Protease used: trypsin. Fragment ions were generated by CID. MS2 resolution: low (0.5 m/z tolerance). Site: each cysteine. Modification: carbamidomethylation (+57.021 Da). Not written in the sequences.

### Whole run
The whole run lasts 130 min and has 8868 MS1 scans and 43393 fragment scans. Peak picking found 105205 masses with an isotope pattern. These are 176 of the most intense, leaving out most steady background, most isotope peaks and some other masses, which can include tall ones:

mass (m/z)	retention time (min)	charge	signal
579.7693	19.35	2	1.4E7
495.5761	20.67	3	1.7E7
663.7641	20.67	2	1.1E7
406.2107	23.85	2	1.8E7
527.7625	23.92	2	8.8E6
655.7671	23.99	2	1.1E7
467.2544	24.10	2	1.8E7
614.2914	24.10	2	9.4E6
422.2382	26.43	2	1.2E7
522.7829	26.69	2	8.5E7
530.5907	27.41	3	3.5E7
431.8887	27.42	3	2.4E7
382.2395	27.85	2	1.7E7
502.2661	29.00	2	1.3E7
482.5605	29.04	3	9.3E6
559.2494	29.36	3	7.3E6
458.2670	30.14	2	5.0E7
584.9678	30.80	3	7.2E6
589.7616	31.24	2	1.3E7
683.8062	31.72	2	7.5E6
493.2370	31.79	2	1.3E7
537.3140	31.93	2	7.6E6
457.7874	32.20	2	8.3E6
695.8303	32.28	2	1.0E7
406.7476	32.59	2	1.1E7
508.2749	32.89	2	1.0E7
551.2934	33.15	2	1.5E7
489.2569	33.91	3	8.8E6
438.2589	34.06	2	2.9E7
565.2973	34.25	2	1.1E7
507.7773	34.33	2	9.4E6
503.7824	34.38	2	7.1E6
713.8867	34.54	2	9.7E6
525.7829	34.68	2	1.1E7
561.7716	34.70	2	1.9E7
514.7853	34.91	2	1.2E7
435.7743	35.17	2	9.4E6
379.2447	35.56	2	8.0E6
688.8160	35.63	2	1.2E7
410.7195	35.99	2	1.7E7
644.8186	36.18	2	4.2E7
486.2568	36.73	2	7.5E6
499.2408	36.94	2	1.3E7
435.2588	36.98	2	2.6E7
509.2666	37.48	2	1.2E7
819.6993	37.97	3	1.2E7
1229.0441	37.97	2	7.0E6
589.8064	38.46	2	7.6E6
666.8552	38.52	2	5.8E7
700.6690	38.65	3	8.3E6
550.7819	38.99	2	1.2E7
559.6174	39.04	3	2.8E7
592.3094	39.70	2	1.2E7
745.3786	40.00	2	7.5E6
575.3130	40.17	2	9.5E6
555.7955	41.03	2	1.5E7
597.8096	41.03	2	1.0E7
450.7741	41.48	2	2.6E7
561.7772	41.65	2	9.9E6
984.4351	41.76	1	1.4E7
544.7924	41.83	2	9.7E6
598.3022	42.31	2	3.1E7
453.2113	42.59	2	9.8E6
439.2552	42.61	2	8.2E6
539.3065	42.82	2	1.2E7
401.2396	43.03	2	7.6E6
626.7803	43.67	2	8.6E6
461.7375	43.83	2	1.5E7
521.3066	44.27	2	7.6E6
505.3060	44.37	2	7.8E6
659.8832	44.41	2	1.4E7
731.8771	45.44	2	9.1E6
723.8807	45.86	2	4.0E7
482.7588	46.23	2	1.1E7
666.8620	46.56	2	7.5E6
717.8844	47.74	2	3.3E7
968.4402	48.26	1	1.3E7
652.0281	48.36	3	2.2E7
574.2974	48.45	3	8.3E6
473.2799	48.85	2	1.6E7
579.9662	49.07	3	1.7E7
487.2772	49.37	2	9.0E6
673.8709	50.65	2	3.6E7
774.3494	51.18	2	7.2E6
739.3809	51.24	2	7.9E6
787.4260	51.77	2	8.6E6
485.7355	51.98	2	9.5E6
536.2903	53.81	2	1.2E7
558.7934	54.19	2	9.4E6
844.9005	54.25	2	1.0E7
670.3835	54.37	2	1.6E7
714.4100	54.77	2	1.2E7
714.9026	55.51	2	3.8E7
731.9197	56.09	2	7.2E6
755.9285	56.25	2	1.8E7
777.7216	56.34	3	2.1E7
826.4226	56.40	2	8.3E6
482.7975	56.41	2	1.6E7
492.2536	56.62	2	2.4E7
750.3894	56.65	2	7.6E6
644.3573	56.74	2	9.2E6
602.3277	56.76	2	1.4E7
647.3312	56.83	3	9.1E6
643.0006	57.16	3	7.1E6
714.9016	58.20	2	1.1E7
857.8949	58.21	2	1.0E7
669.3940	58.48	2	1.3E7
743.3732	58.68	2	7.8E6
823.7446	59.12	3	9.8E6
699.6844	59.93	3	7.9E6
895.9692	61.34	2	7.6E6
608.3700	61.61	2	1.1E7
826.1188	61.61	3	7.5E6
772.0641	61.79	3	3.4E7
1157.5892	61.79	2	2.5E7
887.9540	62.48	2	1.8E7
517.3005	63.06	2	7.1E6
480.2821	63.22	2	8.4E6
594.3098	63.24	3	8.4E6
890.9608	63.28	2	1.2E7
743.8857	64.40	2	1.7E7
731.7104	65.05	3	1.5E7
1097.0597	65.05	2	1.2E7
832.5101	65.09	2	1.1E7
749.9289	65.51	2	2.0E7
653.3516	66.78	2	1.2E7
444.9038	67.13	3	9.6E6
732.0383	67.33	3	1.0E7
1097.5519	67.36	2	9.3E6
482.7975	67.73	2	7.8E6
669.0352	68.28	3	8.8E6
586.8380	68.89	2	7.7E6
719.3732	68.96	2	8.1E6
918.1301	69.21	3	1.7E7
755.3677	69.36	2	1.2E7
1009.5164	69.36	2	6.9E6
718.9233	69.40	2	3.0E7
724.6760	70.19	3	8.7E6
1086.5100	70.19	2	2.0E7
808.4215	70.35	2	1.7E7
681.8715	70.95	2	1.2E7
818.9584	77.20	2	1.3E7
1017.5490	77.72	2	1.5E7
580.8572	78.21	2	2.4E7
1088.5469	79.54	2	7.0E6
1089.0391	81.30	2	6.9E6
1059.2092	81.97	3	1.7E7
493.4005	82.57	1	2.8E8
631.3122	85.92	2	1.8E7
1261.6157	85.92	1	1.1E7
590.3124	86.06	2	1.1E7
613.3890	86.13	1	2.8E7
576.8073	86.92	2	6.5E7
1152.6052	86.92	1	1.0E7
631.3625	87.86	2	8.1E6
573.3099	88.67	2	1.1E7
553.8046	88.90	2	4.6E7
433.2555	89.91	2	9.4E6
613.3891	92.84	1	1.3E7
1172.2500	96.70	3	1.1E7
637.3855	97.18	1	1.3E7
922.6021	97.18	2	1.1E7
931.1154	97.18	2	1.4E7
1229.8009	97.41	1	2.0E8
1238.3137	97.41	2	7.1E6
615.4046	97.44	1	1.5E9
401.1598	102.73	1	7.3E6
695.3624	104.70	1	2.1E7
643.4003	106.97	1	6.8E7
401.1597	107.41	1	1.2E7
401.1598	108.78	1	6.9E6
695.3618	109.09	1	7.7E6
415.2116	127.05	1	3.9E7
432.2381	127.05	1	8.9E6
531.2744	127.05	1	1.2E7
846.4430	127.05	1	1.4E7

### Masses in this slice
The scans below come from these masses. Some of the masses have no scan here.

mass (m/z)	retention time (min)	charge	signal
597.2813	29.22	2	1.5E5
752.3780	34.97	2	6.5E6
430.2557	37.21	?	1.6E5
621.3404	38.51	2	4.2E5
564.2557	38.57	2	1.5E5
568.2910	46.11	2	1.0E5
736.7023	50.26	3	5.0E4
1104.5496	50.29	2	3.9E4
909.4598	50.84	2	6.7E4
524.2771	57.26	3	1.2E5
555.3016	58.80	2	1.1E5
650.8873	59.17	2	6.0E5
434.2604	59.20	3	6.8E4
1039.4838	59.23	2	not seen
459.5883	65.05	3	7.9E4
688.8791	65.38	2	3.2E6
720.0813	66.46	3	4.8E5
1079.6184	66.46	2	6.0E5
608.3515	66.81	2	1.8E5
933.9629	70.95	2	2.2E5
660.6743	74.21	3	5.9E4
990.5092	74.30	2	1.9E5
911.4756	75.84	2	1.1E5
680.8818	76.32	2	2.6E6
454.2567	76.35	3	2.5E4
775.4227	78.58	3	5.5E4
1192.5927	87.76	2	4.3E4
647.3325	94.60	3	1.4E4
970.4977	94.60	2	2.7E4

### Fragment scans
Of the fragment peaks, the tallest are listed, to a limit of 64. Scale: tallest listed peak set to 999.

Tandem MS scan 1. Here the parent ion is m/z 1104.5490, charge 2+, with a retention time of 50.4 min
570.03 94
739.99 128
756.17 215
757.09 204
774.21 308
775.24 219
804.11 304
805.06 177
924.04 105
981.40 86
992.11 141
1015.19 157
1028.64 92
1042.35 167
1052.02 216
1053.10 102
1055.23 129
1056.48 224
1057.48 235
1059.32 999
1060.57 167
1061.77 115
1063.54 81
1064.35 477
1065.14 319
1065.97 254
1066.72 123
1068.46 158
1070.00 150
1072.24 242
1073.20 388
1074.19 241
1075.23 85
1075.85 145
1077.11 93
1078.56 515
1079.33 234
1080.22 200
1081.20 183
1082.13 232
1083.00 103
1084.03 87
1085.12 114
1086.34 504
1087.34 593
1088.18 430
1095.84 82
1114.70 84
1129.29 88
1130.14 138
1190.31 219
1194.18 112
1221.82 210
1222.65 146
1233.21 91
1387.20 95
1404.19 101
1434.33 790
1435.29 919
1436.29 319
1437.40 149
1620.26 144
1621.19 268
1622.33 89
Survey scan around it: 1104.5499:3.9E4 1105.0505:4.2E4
Ion assignments: 570.03 = b5-18 | 756.17 = b7-18 | 774.21 = b7 | 804.11 = y8 | 805.06 = y8+i | 924.04 = y20^2 | 992.11 = y10 | 1015.19 = b10 | 1072.24 = b11 | 1129.29 = b12 | 1434.33 = y16
Likeliest peptide: M[Oxidation]TLLLGEPGSGGSSTPSM[Oxidation]VGAVK
Assignment confidence: highly likely
Alternatives: none close

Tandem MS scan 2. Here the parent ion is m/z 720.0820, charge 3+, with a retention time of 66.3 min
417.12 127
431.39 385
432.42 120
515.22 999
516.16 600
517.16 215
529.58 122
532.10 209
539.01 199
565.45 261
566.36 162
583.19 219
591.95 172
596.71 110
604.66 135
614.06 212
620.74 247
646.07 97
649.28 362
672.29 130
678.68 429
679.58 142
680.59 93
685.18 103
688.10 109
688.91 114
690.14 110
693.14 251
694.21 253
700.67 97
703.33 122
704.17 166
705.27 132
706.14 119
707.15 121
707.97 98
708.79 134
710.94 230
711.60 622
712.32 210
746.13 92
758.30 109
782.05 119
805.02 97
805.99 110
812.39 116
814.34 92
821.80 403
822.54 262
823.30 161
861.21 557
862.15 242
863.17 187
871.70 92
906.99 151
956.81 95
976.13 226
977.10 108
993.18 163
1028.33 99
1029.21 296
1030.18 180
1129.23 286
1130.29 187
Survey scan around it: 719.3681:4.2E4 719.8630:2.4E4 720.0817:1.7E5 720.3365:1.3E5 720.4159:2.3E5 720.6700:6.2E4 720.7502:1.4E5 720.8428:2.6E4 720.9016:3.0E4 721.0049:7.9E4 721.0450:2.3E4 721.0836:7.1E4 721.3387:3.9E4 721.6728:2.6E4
Ion assignments: 431.39 = y9^2 | 515.22 = y11^2 | 565.45 = y12^2 or b12^2 | 649.28 = b14^2 | 672.29 = y15^2 | 693.14 = y7 | 821.80 = y18^2 | 861.21 = y9 | 862.15 = y9+i | 906.99 = y20^2 | 1028.33 = b11 | 1029.21 = y11 | 1030.18 = y11+i | 1129.23 = b12
Likeliest peptide: VFVGLPTTGGVTPAPAPLPAPAK
Assignment confidence: highly likely
Alternatives: none close

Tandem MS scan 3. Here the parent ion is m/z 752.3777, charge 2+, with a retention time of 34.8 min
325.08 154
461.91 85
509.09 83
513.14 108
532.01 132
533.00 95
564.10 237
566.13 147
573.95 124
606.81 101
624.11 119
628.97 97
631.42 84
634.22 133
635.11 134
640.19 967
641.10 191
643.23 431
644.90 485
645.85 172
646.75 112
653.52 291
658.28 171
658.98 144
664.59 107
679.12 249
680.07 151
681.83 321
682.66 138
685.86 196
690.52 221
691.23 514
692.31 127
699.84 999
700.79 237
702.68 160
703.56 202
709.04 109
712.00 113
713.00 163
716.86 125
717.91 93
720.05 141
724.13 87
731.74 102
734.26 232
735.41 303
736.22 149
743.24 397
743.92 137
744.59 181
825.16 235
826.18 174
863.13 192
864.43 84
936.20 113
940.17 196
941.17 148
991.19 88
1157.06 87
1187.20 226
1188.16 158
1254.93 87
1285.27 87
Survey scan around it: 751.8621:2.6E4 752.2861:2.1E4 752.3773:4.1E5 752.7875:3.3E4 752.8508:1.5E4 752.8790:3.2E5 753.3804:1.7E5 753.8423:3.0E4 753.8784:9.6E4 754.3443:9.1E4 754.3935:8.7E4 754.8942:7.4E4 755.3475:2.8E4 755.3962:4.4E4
Ion assignments: 513.14 = b5 | 564.10 = y5 | 624.11 = b6-17 | 643.23 = b12^2 | 658.28 = y12^2 | 679.12 = y6 | 699.84 = b13^2 | 743.24 = prec-18^2 | 825.16 = b8 | 863.13 = y8 | 940.17 = b9 | 941.17 = b9+i | 991.19 = y9 | 1187.20 = y11 | 1188.16 = y11+i | 1285.27 = b12
Likeliest peptide: TSKPVQIADCGQLS
Assignment confidence: almost certain
Alternatives: none close

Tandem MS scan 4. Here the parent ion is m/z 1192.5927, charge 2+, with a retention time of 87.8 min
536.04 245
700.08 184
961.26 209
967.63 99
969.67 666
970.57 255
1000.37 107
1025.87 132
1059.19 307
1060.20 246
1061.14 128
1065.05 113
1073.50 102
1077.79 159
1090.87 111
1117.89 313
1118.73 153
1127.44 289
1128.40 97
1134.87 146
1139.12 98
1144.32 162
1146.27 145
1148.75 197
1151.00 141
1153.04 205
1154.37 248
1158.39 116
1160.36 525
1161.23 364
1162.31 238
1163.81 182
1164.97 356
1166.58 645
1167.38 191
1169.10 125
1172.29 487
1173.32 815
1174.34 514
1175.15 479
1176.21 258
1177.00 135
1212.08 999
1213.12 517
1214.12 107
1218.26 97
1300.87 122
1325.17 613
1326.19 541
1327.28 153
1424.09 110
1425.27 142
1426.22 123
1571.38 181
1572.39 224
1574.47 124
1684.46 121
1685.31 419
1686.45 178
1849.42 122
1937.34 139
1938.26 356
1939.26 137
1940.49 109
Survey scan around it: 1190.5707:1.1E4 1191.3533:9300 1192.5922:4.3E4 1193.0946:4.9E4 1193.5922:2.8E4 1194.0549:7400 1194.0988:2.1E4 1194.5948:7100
Ion assignments: 536.04 = y4 | 700.08 = b7 | 969.67 = y17^2 | 1000.37 = y8 | 1025.87 = y18^2 | 1059.19 = b10 | 1060.20 = b10+i | 1144.32 = a11 | 1154.37 = b11-18 | 1172.29 = b11 | 1212.08 = y10 | 1213.12 = y10+i | 1325.17 = y11 | 1326.19 = y11+i | 1571.38 = y13 | 1684.46 = y14
Likeliest peptide: M[Oxidation]EGLPGVLFVLPDSYVDPEYK
Assignment confidence: highly likely
Alternatives: none close

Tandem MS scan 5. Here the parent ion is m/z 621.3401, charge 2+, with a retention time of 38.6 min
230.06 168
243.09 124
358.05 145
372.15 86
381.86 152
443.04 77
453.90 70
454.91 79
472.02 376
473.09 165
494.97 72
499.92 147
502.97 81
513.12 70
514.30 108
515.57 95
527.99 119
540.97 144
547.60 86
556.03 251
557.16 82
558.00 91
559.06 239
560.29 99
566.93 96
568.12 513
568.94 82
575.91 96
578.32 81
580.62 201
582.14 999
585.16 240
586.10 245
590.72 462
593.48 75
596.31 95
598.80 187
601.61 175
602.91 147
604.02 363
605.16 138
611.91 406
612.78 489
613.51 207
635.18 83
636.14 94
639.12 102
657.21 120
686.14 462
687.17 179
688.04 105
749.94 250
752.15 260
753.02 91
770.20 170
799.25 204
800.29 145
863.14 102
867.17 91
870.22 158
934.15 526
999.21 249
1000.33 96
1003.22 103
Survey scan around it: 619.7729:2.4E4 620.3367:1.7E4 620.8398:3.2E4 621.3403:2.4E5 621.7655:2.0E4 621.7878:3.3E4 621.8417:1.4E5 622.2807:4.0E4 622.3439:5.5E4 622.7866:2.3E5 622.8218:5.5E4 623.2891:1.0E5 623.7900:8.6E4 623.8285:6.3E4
Ion assignments: 358.05 = y3 | 443.04 = b4 | 453.90 = y4-18 | 454.91 = y4-17 | 472.02 = y4 | 556.03 = b5 | 557.16 = b5+i | 568.12 = y5-17 | 568.94 = y5-17+i | 585.16 = y5 | 611.91 = prec-18^2 | 639.12 = b6-18 | 657.21 = b6 | 686.14 = y6 | 687.17 = y6+i | 752.15 = b7-18 | 753.02 = b7-18+i | 770.20 = b7 | 799.25 = y7 | 870.22 = y8 | 999.21 = y9 | 1000.33 = y9+i
Likeliest peptide: LEEALTINPNK
Assignment confidence: almost certain
Alternatives: none close

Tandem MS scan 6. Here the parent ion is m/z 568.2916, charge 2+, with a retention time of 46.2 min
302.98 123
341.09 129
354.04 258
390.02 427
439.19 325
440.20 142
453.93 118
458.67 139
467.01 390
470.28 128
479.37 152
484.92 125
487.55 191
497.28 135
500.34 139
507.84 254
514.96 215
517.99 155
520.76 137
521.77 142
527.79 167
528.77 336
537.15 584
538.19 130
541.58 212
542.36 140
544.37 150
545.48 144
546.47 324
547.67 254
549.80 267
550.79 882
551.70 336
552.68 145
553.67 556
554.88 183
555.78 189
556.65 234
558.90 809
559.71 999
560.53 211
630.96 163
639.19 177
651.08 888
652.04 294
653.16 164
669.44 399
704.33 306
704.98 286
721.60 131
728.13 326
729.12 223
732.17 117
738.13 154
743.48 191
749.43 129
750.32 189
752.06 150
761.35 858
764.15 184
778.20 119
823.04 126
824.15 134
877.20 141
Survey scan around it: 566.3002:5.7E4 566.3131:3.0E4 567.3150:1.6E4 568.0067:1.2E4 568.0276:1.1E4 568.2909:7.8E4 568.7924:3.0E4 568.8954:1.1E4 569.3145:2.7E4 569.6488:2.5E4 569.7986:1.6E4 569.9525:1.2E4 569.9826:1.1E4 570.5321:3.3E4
Ion assignments: 302.98 = y2 | 354.04 = b3-18 | 390.02 = y3 | 439.19 = y7^2 | 537.15 = y4 | 538.19 = y4+i | 558.90 = prec-18^2 | 651.08 = y5 | 652.04 = y5+i | 764.15 = y6 | 877.20 = y7
Likeliest peptide: EELLNFSQR
Assignment confidence: almost certain
Alternatives: none close

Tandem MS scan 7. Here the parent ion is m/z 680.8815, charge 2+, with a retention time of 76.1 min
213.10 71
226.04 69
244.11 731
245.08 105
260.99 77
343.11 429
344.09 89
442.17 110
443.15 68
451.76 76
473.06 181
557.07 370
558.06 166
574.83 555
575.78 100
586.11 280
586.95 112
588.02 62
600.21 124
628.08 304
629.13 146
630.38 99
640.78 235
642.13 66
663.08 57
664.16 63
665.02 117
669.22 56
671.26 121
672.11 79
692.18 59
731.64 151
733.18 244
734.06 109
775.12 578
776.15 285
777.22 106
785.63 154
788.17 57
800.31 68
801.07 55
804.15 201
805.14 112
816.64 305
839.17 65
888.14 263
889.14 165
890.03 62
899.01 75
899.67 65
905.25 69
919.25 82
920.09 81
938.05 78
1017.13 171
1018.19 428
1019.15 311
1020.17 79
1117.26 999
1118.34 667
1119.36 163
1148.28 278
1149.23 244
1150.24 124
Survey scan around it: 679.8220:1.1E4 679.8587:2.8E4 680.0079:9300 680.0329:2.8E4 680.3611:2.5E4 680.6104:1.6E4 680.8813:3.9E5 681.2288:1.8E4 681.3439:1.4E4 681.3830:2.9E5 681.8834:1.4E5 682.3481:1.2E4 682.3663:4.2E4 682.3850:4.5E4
Ion assignments: 213.10 = b2 | 226.04 = y2-18 | 244.11 = y2 | 343.11 = y3 | 442.17 = y4 | 473.06 = b4 | 557.07 = y5 | 574.83 = y10^2 | 586.11 = b5 | 586.95 = b5+i | 628.08 = y6 | 629.13 = y6+i | 733.18 = b6 | 734.06 = b6+i | 775.12 = y7 | 776.15 = y7+i | 804.15 = b7 | 805.14 = b7+i | 888.14 = y8 | 889.14 = y8+i | 919.25 = b8 | 1017.13 = y9 | 1018.19 = b9 | 1019.15 = b9+i | 1117.26 = b10 | 1118.34 = b10+i | 1148.28 = y10 | 1149.23 = y10+i
Likeliest peptide: IVMELFADVVPK
Assignment confidence: almost certain
Alternatives: none close

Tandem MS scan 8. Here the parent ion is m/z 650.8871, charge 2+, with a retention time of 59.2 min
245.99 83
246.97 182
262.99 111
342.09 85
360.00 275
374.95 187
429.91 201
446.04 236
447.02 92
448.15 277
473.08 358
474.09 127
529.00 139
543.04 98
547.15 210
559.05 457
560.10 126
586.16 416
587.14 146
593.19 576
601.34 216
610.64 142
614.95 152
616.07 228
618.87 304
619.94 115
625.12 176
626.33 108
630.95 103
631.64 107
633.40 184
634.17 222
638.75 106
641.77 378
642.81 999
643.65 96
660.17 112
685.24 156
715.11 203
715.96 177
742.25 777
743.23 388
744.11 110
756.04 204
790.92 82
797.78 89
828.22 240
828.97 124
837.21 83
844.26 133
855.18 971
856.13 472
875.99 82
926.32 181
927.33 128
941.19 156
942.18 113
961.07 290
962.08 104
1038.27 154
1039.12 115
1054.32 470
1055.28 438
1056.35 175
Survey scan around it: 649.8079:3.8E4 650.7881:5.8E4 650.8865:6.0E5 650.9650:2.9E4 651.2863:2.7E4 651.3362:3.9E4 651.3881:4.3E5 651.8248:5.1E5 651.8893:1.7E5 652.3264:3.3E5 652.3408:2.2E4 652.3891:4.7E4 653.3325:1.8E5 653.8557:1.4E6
Ion assignments: 245.99 = y2 | 246.97 = b2 | 360.00 = y3 | 374.95 = b3 | 446.04 = b4 | 447.02 = b4+i | 473.08 = y4 | 474.09 = y4+i | 559.05 = b5 | 560.10 = b5+i | 586.16 = y5 | 587.14 = y5+i | 601.34 = y11^2 | 616.07 = b6 | 641.77 = prec-18^2 | 685.24 = y6 | 715.11 = b7 | 742.25 = y7 | 743.23 = y7+i | 828.22 = b8 | 855.18 = y8 | 856.13 = y8+i | 926.32 = y9 | 927.33 = y9+i | 1054.32 = y10
Likeliest peptide: VM[Oxidation]QALGVLLNVK
Assignment confidence: almost certain
Alternatives: none close

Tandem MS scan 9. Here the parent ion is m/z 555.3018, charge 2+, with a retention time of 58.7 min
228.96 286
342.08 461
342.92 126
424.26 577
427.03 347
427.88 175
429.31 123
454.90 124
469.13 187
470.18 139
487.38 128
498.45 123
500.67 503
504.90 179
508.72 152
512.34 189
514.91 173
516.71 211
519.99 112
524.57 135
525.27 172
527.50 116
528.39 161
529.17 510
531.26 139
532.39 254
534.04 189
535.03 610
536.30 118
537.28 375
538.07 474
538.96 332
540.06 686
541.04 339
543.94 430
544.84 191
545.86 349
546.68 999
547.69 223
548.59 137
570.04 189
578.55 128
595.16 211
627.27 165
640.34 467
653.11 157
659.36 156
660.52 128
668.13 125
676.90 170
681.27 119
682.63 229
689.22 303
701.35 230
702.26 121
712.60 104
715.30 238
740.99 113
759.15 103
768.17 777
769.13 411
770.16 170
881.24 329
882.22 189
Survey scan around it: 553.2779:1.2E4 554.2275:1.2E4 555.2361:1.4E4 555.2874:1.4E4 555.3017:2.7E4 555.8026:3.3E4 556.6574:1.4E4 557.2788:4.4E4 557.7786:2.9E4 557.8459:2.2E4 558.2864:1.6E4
Ion assignments: 228.96 = b2 | 342.08 = b3 | 525.27 = y4 | 545.86 = prec-18^2 | 681.27 = y5 | 768.17 = y6 | 769.13 = y6+i | 881.24 = y7 | 882.22 = y7+i
Likeliest peptide: DLLSRYTNK
Assignment confidence: about even
Alternatives: none close

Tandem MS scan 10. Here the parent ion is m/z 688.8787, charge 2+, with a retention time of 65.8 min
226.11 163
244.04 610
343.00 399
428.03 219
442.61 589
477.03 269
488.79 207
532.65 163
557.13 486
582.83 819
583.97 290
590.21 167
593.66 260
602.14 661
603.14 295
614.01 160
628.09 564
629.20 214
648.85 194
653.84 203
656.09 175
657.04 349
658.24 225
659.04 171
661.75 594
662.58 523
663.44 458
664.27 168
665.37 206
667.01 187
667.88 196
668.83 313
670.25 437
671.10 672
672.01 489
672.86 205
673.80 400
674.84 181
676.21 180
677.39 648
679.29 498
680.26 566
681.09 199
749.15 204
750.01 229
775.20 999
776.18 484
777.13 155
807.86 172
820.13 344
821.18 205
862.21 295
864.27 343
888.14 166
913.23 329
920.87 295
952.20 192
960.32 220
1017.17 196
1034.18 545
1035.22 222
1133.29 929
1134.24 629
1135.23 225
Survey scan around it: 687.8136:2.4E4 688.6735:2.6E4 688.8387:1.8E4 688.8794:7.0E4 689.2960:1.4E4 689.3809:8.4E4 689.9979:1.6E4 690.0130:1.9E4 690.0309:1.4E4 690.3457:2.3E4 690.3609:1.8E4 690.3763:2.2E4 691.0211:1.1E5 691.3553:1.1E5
Relative to scan 7, the neutral mass is about 15.99 Da heavier. The peaks in common include that scan's y2, y3, y5, y6, y7, y8 and y9. Shifted by that mass: that scan's b4 to 488.79, b5 to 602.14, b6 to 749.15, b7 to 820.13, b9 to 1034.18.
Ion assignments: 244.04 = y2 | 343.00 = y3 | 488.79 = b4 | 557.13 = y5 | 582.83 = y10^2 | 602.14 = b5 | 603.14 = b5+i | 628.09 = y6 | 629.20 = y6+i | 749.15 = b6 | 775.20 = y7 | 776.18 = y7+i | 820.13 = b7 | 821.18 = b7+i | 888.14 = y8 | 1017.17 = y9 | 1034.18 = b9 | 1035.22 = b9+i | 1133.29 = b10 | 1134.24 = b10+i
Likeliest peptide: IVM[Oxidation]ELFADVVPK
Assignment confidence: almost certain
Alternatives: none close

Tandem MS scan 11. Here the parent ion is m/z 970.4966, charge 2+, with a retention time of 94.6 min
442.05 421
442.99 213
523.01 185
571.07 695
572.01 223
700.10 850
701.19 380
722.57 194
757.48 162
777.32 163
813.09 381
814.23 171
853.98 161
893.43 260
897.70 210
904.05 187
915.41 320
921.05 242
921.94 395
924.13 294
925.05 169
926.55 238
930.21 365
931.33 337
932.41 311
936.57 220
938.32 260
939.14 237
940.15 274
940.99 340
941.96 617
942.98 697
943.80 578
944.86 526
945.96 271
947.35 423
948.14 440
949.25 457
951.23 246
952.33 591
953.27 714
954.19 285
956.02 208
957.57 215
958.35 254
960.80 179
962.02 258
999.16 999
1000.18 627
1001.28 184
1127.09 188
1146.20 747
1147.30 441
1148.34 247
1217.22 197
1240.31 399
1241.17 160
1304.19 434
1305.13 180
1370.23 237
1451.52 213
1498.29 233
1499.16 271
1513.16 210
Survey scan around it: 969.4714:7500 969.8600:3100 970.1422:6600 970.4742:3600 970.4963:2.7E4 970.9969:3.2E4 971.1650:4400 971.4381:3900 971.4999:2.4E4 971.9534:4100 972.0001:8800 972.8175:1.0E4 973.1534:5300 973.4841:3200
Ion assignments: 442.05 = y4 | 571.07 = y5 | 572.01 = y5+i | 700.10 = y6 | 701.19 = y6+i | 813.09 = y7 | 814.23 = y7+i | 924.13 = y8-18 or b8-17 | 940.99 = b8 | 962.02 = prec-17^2 | 999.16 = y9 | 1000.18 = y9+i | 1127.09 = b10 | 1146.20 = y10 | 1147.30 = y10+i | 1217.22 = y11 | 1240.31 = b11 | 1241.17 = b11+i | 1304.19 = y12 | 1305.13 = y12+i | 1451.52 = y13 | 1498.29 = b13 | 1499.16 = b13+i
Likeliest peptide: LLDFFSAFGEIEEGPLR
Assignment confidence: almost certain
Alternatives: none close

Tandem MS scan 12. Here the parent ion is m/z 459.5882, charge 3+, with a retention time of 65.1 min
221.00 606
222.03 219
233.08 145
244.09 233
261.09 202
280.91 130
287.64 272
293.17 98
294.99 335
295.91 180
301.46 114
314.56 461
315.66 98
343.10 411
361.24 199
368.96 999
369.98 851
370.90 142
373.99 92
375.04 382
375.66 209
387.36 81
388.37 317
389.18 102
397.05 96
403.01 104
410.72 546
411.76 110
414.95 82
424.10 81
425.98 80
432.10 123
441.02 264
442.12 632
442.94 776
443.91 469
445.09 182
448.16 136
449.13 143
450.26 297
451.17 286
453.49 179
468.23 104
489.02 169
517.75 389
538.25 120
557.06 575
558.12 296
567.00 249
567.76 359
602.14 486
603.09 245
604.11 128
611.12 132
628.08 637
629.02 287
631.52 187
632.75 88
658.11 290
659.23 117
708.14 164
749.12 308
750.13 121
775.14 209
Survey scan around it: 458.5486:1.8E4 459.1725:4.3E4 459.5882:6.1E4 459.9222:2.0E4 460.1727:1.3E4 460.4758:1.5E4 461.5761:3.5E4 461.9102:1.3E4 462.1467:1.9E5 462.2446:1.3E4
The same neutral mass as scan 10, at another charge. Recurring here: scan 10's b4, b5, b6, y2, y3, y5, y6 and y7.
Ion assignments: 244.09 = y2 | 314.56 = y6^2 | 343.10 = y3 | 375.04 = b6^2 | 388.37 = y7^2 | 410.72 = b7^2 | 424.10 = y4-18 | 442.12 = y4 | 468.23 = b8^2 | 489.02 = b4 | 517.75 = b9^2 | 557.06 = y5 | 567.76 = b10^2 | 602.14 = b5 | 603.09 = b5+i | 628.08 = y6 | 629.02 = y6+i | 749.12 = b6 | 750.13 = b6+i | 775.14 = y7
Likeliest peptide: IVM[Oxidation]ELFADVVPK
Assignment confidence: almost certain
Alternatives: none close

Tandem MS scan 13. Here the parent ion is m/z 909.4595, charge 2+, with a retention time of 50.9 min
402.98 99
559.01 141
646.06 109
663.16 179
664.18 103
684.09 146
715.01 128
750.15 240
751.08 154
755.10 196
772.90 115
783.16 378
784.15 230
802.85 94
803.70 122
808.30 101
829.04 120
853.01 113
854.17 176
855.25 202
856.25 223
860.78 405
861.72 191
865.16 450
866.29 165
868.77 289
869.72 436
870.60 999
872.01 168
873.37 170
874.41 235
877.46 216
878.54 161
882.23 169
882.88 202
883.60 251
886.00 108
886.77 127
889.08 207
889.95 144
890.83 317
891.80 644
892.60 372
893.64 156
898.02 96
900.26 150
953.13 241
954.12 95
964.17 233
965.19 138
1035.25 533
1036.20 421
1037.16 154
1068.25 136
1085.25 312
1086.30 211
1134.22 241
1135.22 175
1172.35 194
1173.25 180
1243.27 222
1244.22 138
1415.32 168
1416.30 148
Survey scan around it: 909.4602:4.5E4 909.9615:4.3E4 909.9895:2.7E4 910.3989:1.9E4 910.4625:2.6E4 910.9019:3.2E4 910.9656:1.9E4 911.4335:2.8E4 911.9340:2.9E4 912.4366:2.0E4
Ion assignments: 402.98 = b3 | 646.06 = y5-17 | 663.16 = y5 | 664.18 = y5+i | 684.09 = b6 | 750.15 = y6 | 755.10 = a7 | 772.90 = y14^2 | 783.16 = b7 | 784.15 = b7+i | 854.17 = b8 | 865.16 = y7 | 866.29 = y7+i | 900.26 = prec-18^2 | 953.13 = b9 | 954.12 = b9+i | 964.17 = y8 | 965.19 = y8+i | 1035.25 = y9 | 1036.20 = y9+i | 1068.25 = b10 | 1134.22 = y10 | 1135.22 = y10+i
Likeliest peptide: LCEPALVAVDSPQYQK
Assignment confidence: almost certain
Alternatives: none close

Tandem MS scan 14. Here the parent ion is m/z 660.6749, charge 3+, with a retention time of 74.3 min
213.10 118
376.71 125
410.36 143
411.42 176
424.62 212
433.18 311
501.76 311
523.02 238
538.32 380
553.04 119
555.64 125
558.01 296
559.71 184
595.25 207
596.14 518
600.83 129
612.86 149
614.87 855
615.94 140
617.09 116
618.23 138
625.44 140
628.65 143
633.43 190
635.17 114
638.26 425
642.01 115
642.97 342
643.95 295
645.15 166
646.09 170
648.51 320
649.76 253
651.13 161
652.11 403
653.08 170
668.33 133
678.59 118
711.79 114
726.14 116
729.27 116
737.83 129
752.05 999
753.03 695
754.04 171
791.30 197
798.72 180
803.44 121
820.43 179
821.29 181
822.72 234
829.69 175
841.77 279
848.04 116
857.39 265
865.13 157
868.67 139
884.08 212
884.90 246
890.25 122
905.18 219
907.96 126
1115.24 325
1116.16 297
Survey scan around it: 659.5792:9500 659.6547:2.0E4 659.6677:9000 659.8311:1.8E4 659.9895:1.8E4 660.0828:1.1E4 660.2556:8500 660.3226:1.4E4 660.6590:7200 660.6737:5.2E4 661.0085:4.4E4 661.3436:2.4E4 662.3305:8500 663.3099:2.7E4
Ion assignments: 213.10 = b2 | 433.18 = y7^2 | 501.76 = b9^2 | 523.02 = y4 | 538.32 = y9^2 | 558.01 = b10^2 | 596.14 = y10^2 | 614.87 = b11^2 | 638.26 = y5 | 729.27 = b13^2 | 752.05 = y6 | 829.69 = b15^2 | 865.13 = y7 | 884.08 = y15^2 | 905.18 = b8 | 1115.24 = b10
Likeliest peptide: IVLDYSVDPLINDSNFR
Assignment confidence: almost certain
Alternatives: none close

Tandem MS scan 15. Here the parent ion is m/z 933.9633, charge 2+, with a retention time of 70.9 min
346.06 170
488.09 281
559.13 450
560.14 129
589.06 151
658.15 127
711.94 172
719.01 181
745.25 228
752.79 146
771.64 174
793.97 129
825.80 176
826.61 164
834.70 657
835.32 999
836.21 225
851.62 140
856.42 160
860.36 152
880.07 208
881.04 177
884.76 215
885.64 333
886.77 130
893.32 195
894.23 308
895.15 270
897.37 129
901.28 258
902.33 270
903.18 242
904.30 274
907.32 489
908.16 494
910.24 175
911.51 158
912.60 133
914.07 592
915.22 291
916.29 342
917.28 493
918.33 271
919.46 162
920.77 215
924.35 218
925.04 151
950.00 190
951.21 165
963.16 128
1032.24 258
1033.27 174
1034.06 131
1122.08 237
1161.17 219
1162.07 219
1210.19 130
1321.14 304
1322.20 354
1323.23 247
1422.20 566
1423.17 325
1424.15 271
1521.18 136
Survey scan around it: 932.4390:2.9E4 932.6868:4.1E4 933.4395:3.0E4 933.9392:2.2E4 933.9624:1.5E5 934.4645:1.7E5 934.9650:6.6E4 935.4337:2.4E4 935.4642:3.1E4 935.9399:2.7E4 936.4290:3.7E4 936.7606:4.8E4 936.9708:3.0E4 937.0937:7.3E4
Ion assignments: 346.06 = b3 | 488.09 = y4 | 559.13 = y5 | 560.14 = y5+i | 658.15 = y6 | 711.94 = y13^2 | 745.25 = y7 | 834.70 = y15^2 | 835.32 = b7 | 836.21 = b7+i | 860.36 = y8 | 917.28 = y9 | 918.33 = y9+i | 925.04 = prec-18^2 | 1032.24 = y10 | 1033.27 = y10+i | 1161.17 = y11 | 1321.14 = y12 | 1422.20 = y13 | 1423.17 = y13+i
Likeliest peptide: VVFVTCEDGDSVADLLK
Assignment confidence: almost certain
Alternatives: none close

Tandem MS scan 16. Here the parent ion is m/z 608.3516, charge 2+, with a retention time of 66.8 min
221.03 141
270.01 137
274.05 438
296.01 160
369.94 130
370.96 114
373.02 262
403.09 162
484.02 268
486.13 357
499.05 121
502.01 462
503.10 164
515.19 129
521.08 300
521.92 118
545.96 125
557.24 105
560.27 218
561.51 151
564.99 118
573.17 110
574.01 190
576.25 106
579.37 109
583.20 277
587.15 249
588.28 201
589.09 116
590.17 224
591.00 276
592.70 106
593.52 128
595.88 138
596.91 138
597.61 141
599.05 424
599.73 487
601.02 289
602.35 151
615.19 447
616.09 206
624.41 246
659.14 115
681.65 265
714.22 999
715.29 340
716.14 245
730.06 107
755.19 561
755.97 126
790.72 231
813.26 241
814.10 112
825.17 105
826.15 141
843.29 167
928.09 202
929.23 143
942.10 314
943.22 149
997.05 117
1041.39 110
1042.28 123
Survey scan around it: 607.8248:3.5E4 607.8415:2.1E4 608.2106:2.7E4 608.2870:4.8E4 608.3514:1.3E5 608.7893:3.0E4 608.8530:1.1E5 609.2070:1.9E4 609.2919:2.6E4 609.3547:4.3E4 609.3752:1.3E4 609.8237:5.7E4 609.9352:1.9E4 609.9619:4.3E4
Ion assignments: 270.01 = b3-18 | 274.05 = y2 | 373.02 = y3 | 403.09 = b4 | 484.02 = b5-18 | 486.13 = y4 | 502.01 = b5 | 503.10 = b5+i | 521.08 = y9^2 | 599.05 = prec-18^2 | 601.02 = b6 | 615.19 = y5 | 616.09 = y5+i | 714.22 = y6 | 715.29 = y6+i | 730.06 = b7 | 813.26 = y7 | 814.10 = y7+i | 825.17 = b8-18 | 843.29 = b8 | 1041.39 = y9 or b10
Likeliest peptide: SSLDVVELVVR
Assignment confidence: almost certain
Alternatives: none close

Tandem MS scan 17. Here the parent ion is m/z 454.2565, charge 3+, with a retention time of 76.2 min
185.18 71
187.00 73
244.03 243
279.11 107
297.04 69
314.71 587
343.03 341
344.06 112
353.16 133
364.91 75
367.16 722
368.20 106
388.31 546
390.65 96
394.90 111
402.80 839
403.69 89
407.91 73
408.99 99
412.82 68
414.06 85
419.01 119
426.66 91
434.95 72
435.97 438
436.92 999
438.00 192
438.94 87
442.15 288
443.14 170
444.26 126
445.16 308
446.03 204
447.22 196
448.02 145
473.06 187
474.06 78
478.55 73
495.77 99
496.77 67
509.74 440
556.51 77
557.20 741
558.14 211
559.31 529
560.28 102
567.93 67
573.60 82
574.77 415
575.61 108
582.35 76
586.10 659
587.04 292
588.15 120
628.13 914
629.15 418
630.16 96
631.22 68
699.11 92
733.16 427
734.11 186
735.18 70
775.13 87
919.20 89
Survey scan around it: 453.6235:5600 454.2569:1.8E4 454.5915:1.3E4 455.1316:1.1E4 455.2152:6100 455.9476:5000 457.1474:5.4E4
Same neutral mass as scan 7, in a different charge state and at about the same time. Recurring here: that scan's b8, y2, y3, y4, y5, y6, y7 and y10^2.
Ion assignments: 244.03 = y2 | 279.11 = y5^2 | 314.71 = y6^2 | 343.03 = y3 | 367.16 = b6^2 | 388.31 = y7^2 | 402.80 = b7^2 | 442.15 = y4 | 445.16 = y8^2 | 473.06 = b4 | 474.06 = b4+i | 509.74 = b9^2 | 557.20 = y5 | 558.14 = y5+i | 559.31 = b10^2 | 574.77 = y10^2 | 586.10 = b5 | 587.04 = b5+i | 628.13 = y6 | 629.15 = y6+i | 733.16 = b6 | 734.11 = b6+i | 775.13 = y7 | 919.20 = b8
Likeliest peptide: IVMELFADVVPK
Assignment confidence: almost certain
Alternatives: none close

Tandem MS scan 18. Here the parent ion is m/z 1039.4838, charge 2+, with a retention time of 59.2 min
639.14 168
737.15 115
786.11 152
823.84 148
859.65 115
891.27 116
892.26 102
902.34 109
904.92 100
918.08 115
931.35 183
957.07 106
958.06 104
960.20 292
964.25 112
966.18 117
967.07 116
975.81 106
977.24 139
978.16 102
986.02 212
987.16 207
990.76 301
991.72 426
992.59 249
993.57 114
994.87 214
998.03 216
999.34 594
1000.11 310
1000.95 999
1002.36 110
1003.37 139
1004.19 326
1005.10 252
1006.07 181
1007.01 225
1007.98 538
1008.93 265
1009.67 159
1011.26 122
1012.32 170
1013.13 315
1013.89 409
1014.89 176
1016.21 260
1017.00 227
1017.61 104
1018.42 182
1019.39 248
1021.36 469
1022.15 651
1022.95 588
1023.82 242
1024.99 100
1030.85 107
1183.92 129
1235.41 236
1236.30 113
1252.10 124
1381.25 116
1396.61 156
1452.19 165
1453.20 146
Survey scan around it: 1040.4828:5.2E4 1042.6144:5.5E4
Ion assignments: 639.14 = y5 | 904.92 = y15^2 | 1004.19 = y8 | 1005.10 = y8+i
Likeliest peptide: VGINEIAETM[Oxidation]M[Oxidation]AFNTNYK
Assignment confidence: highly likely
Alternatives: none close

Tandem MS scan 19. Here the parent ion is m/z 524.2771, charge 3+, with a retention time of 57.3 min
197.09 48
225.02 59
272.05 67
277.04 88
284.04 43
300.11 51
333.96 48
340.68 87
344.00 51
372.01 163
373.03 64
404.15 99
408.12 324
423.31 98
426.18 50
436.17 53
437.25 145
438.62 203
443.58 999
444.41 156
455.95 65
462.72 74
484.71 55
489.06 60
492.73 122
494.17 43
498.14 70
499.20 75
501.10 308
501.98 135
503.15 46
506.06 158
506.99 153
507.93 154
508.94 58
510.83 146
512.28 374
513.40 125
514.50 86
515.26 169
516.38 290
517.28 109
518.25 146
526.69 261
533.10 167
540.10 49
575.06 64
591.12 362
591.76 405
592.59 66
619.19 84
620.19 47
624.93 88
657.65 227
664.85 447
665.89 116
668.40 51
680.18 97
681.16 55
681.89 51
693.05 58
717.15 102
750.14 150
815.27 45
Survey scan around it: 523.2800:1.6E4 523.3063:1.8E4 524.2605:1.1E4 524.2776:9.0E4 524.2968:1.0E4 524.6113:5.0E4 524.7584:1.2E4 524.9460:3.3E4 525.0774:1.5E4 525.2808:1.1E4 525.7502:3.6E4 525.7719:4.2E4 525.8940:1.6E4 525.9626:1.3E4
Ion assignments: 340.68 = y6^2 | 404.15 = y4 | 437.25 = b7-18^2 | 443.58 = y11^3 | 462.72 = y8^2 | 510.83 = b8-18^2 | 515.26 = y5-18 | 526.69 = y9^2 | 533.10 = y5 | 591.76 = y10^2 | 664.85 = y11^2 | 680.18 = y6 | 681.16 = y6+i
Likeliest peptide: ELFEKPFFESVAK
Assignment confidence: highly likely
Alternatives: none close

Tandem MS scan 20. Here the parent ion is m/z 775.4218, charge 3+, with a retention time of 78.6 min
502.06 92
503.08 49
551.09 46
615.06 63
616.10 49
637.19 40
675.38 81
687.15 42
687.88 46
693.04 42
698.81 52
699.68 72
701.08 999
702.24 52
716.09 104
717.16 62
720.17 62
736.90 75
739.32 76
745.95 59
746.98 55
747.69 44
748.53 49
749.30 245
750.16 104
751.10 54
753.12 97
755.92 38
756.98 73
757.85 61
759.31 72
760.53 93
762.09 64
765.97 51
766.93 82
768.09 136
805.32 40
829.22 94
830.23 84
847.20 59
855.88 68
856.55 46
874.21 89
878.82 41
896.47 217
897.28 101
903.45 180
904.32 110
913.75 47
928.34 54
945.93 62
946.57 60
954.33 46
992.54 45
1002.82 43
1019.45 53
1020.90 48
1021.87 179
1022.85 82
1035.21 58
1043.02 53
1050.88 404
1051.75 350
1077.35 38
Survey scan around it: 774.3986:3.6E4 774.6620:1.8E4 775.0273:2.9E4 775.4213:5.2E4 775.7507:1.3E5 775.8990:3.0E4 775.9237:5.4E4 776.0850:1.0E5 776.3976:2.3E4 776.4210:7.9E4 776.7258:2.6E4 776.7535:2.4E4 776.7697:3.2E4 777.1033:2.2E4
Ion assignments: 502.06 = y4 | 551.09 = b6 | 615.06 = y5 | 716.09 = y6 | 717.16 = y6+i | 829.22 = y7 | 928.34 = y8
Likeliest peptide: ALVPVANGTEPM[Oxidation]EAVITIDVLR
Assignment confidence: highly likely
Alternatives: none close

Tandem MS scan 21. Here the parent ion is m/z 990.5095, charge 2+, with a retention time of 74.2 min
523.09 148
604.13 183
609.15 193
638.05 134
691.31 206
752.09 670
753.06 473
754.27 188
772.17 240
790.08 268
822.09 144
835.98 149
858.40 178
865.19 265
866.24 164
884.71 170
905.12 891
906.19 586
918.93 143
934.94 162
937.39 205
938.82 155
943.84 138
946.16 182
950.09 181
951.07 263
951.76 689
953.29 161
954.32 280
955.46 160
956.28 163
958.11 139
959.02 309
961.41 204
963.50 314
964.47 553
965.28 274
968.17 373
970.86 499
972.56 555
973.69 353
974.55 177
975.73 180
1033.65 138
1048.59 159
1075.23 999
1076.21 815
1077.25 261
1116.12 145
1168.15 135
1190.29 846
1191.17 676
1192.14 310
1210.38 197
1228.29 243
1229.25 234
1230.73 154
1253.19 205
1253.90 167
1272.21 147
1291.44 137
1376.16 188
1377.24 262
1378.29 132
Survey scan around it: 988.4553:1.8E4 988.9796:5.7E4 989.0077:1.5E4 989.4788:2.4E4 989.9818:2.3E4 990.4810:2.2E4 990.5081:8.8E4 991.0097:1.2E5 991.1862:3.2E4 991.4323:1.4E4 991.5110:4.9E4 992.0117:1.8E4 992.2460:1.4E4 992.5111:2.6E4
The same neutral mass as scan 14, at another charge and at about the same time. Recurring here: scan 14's b8, y4, y5, y6 and y7.
Ion assignments: 523.09 = y4 | 604.13 = b5 | 638.05 = y5 | 691.31 = b6 | 752.09 = y6 | 772.17 = b7-18 | 790.08 = b7 | 865.19 = y7 | 866.24 = y7+i | 905.12 = b8 | 906.19 = b8+i | 1075.23 = y9 | 1076.21 = y9+i | 1190.29 = y10 | 1191.17 = y10+i | 1210.38 = b11-18 | 1228.29 = b11 | 1229.25 = b11+i
Likeliest peptide: IVLDYSVDPLINDSNFR
Assignment confidence: almost certain
Alternatives: none close

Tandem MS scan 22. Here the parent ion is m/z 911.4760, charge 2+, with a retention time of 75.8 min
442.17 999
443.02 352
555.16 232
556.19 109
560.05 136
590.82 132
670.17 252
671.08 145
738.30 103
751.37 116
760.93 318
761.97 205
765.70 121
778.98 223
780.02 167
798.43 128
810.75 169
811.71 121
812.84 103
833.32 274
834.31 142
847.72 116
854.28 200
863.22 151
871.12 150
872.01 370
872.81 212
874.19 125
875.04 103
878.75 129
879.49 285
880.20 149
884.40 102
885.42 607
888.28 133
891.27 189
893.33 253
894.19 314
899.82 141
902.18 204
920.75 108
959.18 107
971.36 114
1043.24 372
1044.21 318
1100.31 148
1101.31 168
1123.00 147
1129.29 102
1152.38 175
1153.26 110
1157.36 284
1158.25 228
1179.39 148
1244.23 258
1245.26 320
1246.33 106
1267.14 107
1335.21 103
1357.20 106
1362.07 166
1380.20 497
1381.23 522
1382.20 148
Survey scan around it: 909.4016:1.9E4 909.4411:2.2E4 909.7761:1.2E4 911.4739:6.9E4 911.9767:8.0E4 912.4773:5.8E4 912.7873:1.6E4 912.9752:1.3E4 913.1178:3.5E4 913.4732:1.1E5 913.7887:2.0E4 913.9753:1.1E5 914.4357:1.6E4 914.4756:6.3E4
Ion assignments: 442.17 = y4 | 443.02 = y4+i | 555.16 = y5 | 556.19 = y5+i | 560.05 = b5-18 | 670.17 = y6 | 671.08 = y6+i | 760.93 = y14^2 | 778.98 = b8 | 833.32 = y7 | 834.31 = y7+i | 902.18 = prec-18^2 | 971.36 = b10-18 | 1043.24 = y9 | 1100.31 = y10 | 1152.38 = b11 | 1153.26 = b11+i | 1157.36 = y11 | 1158.25 = y11+i | 1244.23 = y12 | 1267.14 = b12 | 1380.20 = b13 | 1381.23 = b13+i
Likeliest peptide: DSVYLSGGPLYDIPLGR
Assignment confidence: almost certain
Alternatives: none close

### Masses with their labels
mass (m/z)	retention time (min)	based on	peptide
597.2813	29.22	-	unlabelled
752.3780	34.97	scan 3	TSKPVQIADCGQLS
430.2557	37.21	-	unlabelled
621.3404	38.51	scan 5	LEEALTINPNK
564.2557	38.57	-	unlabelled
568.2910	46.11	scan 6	EELLNFSQR
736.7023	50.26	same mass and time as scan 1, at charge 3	M[Oxidation]TLLLGEPGSGGSSTPSM[Oxidation]VGAVK
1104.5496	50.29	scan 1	M[Oxidation]TLLLGEPGSGGSSTPSM[Oxidation]VGAVK
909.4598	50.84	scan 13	LCEPALVAVDSPQYQK
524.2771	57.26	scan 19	ELFEKPFFESVAK
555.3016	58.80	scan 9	DLLSRYTNK (uncertain)
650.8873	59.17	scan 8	VM[Oxidation]QALGVLLNVK
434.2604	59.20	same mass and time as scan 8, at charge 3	VM[Oxidation]QALGVLLNVK
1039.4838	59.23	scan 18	VGINEIAETM[Oxidation]M[Oxidation]AFNTNYK
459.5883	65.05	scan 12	IVM[Oxidation]ELFADVVPK
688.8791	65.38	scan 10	IVM[Oxidation]ELFADVVPK
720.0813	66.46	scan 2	VFVGLPTTGGVTPAPAPLPAPAK
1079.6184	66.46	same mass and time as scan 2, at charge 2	VFVGLPTTGGVTPAPAPLPAPAK
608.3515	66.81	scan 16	SSLDVVELVVR
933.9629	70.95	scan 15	VVFVTCEDGDSVADLLK
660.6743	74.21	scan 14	IVLDYSVDPLINDSNFR
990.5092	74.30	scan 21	IVLDYSVDPLINDSNFR
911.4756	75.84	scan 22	DSVYLSGGPLYDIPLGR
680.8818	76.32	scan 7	IVMELFADVVPK
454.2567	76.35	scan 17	IVMELFADVVPK
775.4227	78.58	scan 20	ALVPVANGTEPM[Oxidation]EAVITIDVLR
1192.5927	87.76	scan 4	M[Oxidation]EGLPGVLFVLPDSYVDPEYK
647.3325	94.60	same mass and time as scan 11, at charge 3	LLDFFSAFGEIEEGPLR
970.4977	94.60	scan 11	LLDFFSAFGEIEEGPLR